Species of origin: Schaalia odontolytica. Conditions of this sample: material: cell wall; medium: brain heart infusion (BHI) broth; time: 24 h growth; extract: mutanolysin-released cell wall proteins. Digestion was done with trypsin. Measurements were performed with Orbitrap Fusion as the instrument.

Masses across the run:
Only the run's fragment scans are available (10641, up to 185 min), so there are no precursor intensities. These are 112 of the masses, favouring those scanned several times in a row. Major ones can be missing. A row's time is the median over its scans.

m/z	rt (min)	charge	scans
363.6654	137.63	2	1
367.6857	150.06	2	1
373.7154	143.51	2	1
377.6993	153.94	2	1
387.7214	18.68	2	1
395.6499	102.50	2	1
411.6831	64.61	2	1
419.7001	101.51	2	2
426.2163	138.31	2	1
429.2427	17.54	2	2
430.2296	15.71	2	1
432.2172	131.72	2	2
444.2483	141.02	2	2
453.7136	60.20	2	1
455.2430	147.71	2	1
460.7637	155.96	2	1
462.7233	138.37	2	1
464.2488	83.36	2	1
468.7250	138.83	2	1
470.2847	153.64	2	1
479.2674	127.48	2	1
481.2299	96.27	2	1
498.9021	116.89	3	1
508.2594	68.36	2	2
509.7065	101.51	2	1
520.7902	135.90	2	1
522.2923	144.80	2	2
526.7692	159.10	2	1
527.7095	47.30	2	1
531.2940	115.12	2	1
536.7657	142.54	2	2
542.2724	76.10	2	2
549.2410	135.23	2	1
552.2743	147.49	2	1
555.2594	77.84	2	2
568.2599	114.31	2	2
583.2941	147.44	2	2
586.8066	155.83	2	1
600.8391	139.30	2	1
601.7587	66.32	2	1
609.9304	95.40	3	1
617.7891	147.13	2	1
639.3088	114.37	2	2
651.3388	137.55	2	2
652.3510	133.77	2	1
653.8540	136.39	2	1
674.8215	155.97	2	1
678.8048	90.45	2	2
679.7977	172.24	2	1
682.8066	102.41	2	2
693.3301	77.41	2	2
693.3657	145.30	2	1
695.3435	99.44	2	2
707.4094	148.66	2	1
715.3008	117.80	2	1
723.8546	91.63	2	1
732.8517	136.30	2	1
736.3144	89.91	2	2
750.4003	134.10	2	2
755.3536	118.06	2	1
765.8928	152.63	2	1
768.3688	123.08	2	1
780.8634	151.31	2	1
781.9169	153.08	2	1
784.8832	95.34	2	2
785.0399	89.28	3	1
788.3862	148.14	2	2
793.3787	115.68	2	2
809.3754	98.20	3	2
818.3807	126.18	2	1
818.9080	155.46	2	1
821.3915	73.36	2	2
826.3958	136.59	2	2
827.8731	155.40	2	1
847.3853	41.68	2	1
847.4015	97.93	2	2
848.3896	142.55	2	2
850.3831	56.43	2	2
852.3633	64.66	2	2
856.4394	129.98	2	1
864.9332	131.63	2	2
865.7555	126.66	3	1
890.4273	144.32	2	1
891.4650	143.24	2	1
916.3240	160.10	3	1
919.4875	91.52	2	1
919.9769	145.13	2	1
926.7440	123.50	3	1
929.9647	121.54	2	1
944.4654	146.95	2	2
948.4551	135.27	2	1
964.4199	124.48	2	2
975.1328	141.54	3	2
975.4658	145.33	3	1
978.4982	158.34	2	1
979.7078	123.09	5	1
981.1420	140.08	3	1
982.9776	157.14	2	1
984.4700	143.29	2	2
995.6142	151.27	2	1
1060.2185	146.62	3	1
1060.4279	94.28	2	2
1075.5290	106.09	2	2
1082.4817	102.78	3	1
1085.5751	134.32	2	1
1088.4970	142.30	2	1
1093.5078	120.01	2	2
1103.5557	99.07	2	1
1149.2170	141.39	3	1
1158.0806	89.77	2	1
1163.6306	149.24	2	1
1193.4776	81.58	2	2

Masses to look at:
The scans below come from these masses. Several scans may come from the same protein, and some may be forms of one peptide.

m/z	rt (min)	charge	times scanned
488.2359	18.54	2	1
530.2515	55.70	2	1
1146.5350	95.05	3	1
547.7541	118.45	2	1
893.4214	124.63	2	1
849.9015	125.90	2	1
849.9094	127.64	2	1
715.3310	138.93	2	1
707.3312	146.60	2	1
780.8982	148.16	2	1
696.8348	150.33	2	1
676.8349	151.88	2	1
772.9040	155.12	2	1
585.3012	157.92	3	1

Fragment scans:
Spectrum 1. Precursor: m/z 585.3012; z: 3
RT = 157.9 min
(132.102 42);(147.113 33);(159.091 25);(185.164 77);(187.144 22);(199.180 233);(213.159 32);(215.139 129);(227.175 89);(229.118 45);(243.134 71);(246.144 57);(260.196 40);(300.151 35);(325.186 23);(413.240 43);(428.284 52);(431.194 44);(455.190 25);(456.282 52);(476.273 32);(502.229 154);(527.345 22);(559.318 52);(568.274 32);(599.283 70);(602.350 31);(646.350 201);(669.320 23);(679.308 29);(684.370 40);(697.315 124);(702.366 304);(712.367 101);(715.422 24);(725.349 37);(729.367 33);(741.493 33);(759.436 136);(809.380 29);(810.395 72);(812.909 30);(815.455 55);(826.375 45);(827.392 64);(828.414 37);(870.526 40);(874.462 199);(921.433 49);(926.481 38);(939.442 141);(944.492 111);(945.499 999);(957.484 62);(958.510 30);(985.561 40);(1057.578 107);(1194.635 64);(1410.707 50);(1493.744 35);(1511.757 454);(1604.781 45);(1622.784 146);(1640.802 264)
Rank 1: IETTDHIEIPESELK (confidence 99%)
From: Peptide chain release factor 2 (prfB, A0A0V8RXL3)
Fragment annotation:
- 147.113: y1+
- 260.196: y2+
- 476.273: y4+
- 702.366: y6+
- 815.455: y7+
- 944.492: y8+
- 1057.578: y9+
- 1194.635: y10+
- 1410.707: y12+
- 1511.757: y13+
- 1640.802: y14+
- 243.134: b2+
- 697.315: b6+
- 810.395: b7+
- 939.442: b8+
- 926.481: y8-H2O+
- 1493.744: y13-H2O+
- 1622.784: y14-H2O+
- 679.308: b6-H2O+
- 921.433: b8-H2O+
- 215.139: a2+
- 669.320: a6+
- 455.190: TTDH internal

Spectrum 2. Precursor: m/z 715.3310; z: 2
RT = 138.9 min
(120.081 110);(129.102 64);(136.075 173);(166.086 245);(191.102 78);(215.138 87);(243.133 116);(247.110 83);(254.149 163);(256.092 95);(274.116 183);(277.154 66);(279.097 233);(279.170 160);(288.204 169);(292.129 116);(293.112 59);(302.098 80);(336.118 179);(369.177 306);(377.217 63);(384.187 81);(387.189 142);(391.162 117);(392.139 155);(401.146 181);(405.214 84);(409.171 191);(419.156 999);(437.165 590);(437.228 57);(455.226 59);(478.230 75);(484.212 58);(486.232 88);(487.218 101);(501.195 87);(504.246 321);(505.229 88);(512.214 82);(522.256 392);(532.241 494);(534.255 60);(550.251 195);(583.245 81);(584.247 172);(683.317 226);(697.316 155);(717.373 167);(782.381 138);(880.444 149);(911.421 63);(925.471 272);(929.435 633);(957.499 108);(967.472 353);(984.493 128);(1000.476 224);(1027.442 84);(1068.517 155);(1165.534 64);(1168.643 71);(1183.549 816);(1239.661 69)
Rank 1: VM[+15.9949]DTSYAEEAGLK (confidence 90%)
From: Peptide chain release factor 2 (prfB, A0A0V8RXL3)
Fragment annotation:
- 717.373: y7+
- 880.444: y8+
- 967.472: y9+
- 1068.517: y10+
- 1183.549: y11+
- 247.110: b2+
- 129.102: y1-H2O+
- 1165.534: y11-H2O+
- 136.075: Y immonium

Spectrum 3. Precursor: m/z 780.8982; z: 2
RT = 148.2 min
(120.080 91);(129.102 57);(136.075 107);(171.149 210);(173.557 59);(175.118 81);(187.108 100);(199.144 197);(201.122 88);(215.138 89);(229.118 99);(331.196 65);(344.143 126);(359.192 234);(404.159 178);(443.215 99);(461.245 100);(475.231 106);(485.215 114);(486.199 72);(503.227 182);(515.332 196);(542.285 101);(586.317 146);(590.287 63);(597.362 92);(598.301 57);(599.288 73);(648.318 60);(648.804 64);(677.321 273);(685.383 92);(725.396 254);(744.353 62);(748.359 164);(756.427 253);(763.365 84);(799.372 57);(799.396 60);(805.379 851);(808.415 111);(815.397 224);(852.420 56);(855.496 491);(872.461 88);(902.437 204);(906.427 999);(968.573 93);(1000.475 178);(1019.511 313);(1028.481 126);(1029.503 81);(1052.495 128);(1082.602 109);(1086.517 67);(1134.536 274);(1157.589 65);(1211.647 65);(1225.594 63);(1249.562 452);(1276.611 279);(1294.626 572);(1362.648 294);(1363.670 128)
Rank 1: TTM[+15.9949]ENIVAVVQPDK (confidence 99%)
From: Peptide chain release factor 2 (prfB, A0A0V8RXL3)
Fragment annotation:
- 359.192: y3+
- 586.317: y5+
- 685.383: y6+
- 756.427: y7+
- 855.496: y8+
- 968.573: y9+
- 1082.602: y10+
- 1211.647: y11+
- 805.379: b7+
- 129.102: y1-H2O+

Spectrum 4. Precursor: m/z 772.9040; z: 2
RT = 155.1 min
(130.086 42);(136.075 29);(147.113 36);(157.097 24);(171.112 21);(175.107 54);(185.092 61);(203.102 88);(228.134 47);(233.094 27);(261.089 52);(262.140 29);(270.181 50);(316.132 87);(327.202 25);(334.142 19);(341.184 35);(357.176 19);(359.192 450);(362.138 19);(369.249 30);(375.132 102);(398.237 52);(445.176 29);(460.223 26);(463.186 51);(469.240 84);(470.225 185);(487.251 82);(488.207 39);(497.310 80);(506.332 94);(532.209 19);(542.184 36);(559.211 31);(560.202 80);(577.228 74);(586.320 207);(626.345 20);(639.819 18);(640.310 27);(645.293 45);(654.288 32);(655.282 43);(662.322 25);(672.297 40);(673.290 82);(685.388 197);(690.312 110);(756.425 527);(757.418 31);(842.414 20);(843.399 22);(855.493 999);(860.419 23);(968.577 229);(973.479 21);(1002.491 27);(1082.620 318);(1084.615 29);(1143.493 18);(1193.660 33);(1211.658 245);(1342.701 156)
Compared with scan 3, this peptide measures about 15.99 Da lighter. The peaks in common include that scan's y3+, y5+, y6+, y7+, y8+, y9+, y10+ and y11+.
Rank 1: TTMENIVAVVQPDK (confidence 99%)
From: Peptide chain release factor 2 (prfB, A0A0V8RXL3)
Fragment annotation:
- 147.113: y1+
- 262.140: y2+
- 359.192: y3+
- 487.251: y4+
- 586.320: y5+
- 685.388: y6+
- 756.425: y7+
- 855.493: y8+
- 968.577: y9+
- 1082.620: y10+
- 1211.658: y11+
- 1342.701: y12+
- 203.102: b2+
- 334.142: b3+
- 463.186: b4+
- 577.228: b5+
- 690.312: b6+
- 860.419: b8+
- 130.086: y1-NH3+
- 341.184: y3-H2O+
- 469.240: y4-H2O+
- 470.225: y4-NH3+
- 1193.660: y11-H2O+
- 185.092: b2-H2O+
- 316.132: b3-H2O+
- 445.176: b4-H2O+
- 560.202: b5-NH3+
- 672.297: b6-H2O+
- 673.290: b6-NH3+
- 842.414: b8-H2O+
- 843.399: b8-NH3+
- 175.107: a2+
- 171.112: VA internal
- 228.134: NI internal
- 233.094: TM internal
- 261.089: ME internal
- 270.181: VAV internal
- 327.202: NIV internal
- 357.176: ENI internal
- 362.138: TME internal
- 369.249: VAVV internal
- 375.132: MEN internal
- 398.237: NIVA internal

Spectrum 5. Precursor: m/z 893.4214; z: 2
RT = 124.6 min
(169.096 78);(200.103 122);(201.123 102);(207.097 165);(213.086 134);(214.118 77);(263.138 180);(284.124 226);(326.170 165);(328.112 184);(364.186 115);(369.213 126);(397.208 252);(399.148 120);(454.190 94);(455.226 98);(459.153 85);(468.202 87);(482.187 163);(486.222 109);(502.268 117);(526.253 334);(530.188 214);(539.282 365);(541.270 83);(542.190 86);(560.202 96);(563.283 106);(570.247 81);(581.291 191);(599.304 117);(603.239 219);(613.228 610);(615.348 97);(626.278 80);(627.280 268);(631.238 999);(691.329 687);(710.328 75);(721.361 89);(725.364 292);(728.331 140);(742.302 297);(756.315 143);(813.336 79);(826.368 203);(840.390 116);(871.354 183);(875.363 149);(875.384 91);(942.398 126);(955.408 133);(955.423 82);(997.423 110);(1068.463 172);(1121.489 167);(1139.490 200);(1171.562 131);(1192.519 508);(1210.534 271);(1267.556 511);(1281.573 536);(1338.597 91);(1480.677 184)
Rank 1: AAAPDLWDDPSAAQAVTS (confidence 99%)
From: Peptide chain release factor 2 (prfB, A0A0V8RXL3)
Fragment annotation:
- 207.097: y2+
- 214.118: b3+
- 539.282: b6+
- 725.364: b7+
- 840.390: b8+
- 955.408: b9+
- 1139.490: b11+
- 1210.534: b12+
- 1281.573: b13+
- 1480.677: b15+
- 1121.489: b11-H2O+
- 1192.519: b12-H2O+
- 284.124: APD internal
- 326.170: PDL internal
- 328.112: DDP internal
- 397.208: APDL internal
- 455.226: PSAAQ internal
- 627.280: PDLWD internal
- 742.302: PDLWDD internal

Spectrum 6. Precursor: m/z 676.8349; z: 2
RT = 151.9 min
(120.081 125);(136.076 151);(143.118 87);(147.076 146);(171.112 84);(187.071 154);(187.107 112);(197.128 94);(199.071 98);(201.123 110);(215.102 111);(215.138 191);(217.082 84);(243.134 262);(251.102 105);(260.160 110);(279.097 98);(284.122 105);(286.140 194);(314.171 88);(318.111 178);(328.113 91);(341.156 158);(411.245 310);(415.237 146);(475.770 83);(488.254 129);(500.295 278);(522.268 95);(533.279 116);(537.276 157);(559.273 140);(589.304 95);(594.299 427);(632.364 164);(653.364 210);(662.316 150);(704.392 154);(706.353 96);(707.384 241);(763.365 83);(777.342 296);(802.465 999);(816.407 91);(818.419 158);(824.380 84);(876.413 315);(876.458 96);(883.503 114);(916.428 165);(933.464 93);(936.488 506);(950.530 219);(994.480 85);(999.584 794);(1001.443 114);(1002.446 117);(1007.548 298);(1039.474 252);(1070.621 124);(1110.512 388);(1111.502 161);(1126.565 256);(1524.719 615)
Rank 1: GEMVTQLGPVHAN (confidence 99%)
From: AAA family ATPase (APY09_01700, A0A0V8S0I2)
Fragment annotation:
- 341.156: y3+
- 537.276: y5+
- 594.299: y6+
- 707.384: y7+
- 936.488: y9+
- 187.071: b2+
- 318.111: b3+
- 818.419: y8-NH3+

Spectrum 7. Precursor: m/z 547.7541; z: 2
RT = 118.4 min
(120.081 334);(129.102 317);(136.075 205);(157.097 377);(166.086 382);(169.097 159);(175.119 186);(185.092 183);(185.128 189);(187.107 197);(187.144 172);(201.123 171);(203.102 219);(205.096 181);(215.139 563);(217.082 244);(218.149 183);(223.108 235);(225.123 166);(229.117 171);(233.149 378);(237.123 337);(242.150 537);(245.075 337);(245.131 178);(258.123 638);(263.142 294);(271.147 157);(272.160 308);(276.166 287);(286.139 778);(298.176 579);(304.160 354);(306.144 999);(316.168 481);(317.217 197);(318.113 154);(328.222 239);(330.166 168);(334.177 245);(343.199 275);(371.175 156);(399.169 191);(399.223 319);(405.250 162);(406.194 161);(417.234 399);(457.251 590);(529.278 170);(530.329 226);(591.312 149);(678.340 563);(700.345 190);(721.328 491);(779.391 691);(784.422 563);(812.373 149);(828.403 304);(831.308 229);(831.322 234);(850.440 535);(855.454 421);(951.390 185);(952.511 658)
Rank 1: DEATSSIDTR (confidence 90%)
From: Fatty acid ABC transporter ATP-binding/permease protein (AOLFYP35_00572, A0A6N2RXC3)
Fragment annotation:
- 175.119: y1+
- 276.166: y2+
- 591.312: y5+
- 678.340: y6+
- 779.391: y7+
- 850.440: y8+
- 245.075: b2+
- 217.082: a2+

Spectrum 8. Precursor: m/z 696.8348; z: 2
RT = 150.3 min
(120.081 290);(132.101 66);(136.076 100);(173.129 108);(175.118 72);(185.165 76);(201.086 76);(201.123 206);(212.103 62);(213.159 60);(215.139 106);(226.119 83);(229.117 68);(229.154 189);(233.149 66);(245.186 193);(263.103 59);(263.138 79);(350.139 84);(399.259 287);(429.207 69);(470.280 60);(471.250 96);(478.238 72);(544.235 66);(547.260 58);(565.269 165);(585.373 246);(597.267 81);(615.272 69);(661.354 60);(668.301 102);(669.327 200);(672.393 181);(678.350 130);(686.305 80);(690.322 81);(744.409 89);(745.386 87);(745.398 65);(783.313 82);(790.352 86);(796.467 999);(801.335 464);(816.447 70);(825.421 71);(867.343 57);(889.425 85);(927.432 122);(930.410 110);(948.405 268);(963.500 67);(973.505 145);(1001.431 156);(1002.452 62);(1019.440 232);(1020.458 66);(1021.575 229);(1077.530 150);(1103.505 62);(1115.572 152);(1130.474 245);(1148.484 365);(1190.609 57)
Rank 1: SGAGGVDAADFAEIL (confidence 99%)
From: Peptide chain release factor 2 (prfB, A0A0V8RXL3)
Fragment annotation:
- 132.101: y1+
- 245.186: y2+
- 429.207: b6+
- 544.235: b7+
- 615.272: b8+
- 686.305: b9+
- 801.335: b10+
- 948.405: b11+
- 1019.440: b12+
- 1148.484: b13+
- 597.267: b8-H2O+
- 668.301: b9-H2O+
- 1001.431: b12-H2O+
- 1130.474: b13-H2O+
- 120.081: F immonium

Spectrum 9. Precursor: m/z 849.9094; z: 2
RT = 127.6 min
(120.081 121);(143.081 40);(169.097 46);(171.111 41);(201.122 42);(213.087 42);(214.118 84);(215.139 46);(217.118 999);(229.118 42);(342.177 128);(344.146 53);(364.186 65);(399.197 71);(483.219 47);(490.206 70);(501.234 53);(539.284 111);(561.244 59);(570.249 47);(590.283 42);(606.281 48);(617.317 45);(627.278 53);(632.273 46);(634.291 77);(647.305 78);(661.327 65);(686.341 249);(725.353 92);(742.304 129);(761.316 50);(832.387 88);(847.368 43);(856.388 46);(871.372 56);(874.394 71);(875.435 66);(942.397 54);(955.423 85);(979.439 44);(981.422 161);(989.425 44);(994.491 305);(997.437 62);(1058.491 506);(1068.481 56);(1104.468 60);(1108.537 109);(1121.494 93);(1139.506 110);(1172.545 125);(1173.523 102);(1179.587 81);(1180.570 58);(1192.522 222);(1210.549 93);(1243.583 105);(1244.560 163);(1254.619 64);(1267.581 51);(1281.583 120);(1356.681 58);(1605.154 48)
Compared with scan 5, the neutral mass is about 87.02 Da lighter. Shared peaks include that scan's b3+, b6+, b7+, b9+, b11+, b12+ and b13+.
Rank 1: AAAPDLWDDPSAAQAVT (confidence 90%)
From: Peptide chain release factor 2 (prfB, A0A0V8RXL3)
Fragment annotation:
- 143.081: b2+
- 214.118: b3+
- 539.284: b6+
- 725.353: b7+
- 955.423: b9+
- 1139.506: b11+
- 1210.549: b12+
- 1281.583: b13+
- 201.122: y2-H2O+
- 1121.494: b11-H2O+
- 1192.522: b12-H2O+

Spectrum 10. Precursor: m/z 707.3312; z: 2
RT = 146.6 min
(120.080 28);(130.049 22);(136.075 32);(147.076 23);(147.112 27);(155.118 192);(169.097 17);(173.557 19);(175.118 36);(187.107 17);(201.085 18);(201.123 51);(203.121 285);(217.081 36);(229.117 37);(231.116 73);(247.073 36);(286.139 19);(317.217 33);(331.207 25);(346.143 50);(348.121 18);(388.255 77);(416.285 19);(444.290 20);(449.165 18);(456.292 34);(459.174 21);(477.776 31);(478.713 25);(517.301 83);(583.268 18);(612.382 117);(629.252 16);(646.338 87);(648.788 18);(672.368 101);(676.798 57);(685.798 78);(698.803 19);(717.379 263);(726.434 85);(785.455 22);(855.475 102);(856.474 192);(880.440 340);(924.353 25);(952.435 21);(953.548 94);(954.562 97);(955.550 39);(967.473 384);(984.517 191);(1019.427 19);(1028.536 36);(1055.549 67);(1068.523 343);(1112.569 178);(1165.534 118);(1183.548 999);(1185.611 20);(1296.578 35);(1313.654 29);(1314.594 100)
Relative to scan 2, the neutral mass is about 16.00 Da lighter. Shared peaks include scan 2's y7+, y8+, y9+, y10+ and y11+. Shifted by that mass: scan 2's b2+ to 231.116.
Rank 1: VMDTSYAEEAGLK (confidence 99%)
From: Peptide chain release factor 2 (prfB, A0A0V8RXL3)
Fragment annotation:
- 147.112: y1+
- 317.217: y3+
- 388.255: y4+
- 517.301: y5+
- 646.338: y6+
- 717.379: y7+
- 880.440: y8+
- 967.473: y9+
- 1068.523: y10+
- 1183.548: y11+
- 1314.594: y12+
- 231.116: b2+
- 346.143: b3+
- 1165.534: y11-H2O+
- 583.268: y11-H2O++
- 1296.578: y12-H2O+
- 648.788: y12-H2O++
- 203.121: a2+
- 201.085: AE internal
- 217.081: DT internal
- 247.073: MD internal
- 348.121: MDT internal
- 136.075: Y immonium

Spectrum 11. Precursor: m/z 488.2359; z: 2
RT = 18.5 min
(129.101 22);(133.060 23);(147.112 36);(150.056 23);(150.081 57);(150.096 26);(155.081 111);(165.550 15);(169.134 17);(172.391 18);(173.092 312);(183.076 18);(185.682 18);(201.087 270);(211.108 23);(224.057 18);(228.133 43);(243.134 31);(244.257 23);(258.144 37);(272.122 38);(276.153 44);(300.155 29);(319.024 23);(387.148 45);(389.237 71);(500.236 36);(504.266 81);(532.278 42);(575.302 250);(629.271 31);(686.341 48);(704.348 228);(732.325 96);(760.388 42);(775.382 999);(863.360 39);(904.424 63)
Rank 1: AEAEADLEK (confidence 99%)
From: Peptide chain release factor 2 (prfB, A0A0V8RXL3)
Fragment annotation:
- 147.112: y1+
- 276.153: y2+
- 389.237: y3+
- 504.266: y4+
- 575.302: y5+
- 704.348: y6+
- 775.382: y7+
- 904.424: y8+
- 201.087: b2+
- 272.122: b3+
- 129.101: y1-H2O+
- 258.144: y2-H2O+
- 686.341: y6-H2O+
- 183.076: b2-H2O+
- 173.092: a2+
- 243.134: LE internal
- 300.155: ADL internal
- 387.148: AEAD internal

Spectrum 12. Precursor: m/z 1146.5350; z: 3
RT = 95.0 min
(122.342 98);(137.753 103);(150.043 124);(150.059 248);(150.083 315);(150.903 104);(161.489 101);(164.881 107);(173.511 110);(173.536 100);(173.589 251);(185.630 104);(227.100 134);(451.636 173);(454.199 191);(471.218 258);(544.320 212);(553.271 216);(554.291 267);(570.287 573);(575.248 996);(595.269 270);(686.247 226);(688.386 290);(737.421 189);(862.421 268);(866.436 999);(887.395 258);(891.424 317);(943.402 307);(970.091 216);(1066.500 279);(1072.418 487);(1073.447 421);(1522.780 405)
Rank 1: not identified

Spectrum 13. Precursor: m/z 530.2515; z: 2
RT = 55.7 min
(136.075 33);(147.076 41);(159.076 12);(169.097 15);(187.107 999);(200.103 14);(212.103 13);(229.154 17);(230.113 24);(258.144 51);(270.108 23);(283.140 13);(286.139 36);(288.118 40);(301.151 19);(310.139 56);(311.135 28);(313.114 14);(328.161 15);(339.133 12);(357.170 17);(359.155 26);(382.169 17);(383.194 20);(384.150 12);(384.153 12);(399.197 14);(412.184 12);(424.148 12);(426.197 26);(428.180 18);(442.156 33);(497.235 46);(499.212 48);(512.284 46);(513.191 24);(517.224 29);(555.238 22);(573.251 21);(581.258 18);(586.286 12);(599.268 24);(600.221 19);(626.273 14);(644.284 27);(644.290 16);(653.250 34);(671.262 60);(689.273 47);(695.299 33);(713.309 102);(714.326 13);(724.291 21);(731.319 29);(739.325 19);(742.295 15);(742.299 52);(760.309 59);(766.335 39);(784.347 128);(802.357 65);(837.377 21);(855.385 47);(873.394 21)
Rank 1: none found

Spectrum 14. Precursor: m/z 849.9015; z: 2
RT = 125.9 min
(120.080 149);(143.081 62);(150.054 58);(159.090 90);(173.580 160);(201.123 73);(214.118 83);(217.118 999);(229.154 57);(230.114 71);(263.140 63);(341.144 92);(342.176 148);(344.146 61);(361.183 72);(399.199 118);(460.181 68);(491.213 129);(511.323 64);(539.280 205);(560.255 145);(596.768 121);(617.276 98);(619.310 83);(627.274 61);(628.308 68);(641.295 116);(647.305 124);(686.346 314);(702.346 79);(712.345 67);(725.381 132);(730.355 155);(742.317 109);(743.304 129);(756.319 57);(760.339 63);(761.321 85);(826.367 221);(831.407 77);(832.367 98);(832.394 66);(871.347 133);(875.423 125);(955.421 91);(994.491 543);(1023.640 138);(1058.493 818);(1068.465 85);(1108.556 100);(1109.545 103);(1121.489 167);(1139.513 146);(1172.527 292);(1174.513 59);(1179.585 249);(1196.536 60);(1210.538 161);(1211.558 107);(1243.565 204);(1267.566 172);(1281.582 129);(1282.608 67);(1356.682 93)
The same precursor as scan 9, but 2 min earlier. Recurring here: scan 9's b2+, b3+, b6+, b9+, b11+, b12+ and b13+.
Rank 1: AAAPDLWDDPSAAQAVT (confidence 80%); something unlisted (confidence 20%)
From: Peptide chain release factor 2 (prfB, A0A0V8RXL3), if the peptide is right
Fragment annotation:
- 143.081: b2+
- 214.118: b3+
- 539.280: b6+
- 955.421: b9+
- 1139.513: b11+
- 1210.538: b12+
- 1281.582: b13+
- 201.123: y2-H2O+
- 1121.489: b11-H2O+
- 159.090: W immonium

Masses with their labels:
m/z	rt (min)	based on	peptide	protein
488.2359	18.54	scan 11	AEAEADLEK	prfB
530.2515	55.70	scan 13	unknown	-
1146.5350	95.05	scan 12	unknown	-
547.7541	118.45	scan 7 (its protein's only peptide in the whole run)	DEATSSIDTR	Fatty acid ABC transporter ATP-binding/permease protein (A0A6N2RXC3) (rests on one peptide)
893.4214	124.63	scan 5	AAAPDLWDDPSAAQAVTS	prfB
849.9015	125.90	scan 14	AAAPDLWDDPSAAQAVT (uncertain)	prfB, if the peptide is right
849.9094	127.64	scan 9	AAAPDLWDDPSAAQAVT	prfB
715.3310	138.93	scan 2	VM[+15.9949]DTSYAEEAGLK	prfB
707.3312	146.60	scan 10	VMDTSYAEEAGLK	prfB
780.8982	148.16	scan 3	TTM[+15.9949]ENIVAVVQPDK	prfB
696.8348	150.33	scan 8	SGAGGVDAADFAEIL	prfB
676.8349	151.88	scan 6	GEMVTQLGPVHAN	AAA family ATPase (A0A0V8S0I2)
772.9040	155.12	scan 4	TTMENIVAVVQPDK	prfB
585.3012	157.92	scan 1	IETTDHIEIPESELK	prfB

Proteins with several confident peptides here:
- Scans 1, 2, 3, 4, 5, 8, 9, 10 and 11: 7 peptides of Peptide chain release factor 2 (prfB, A0A0V8RXL3). These scans cover residues 14-27, 39-56, 97-105, 134-148, 165-177 and 226-240 of its 373 residues. Scan 14 may belong here too.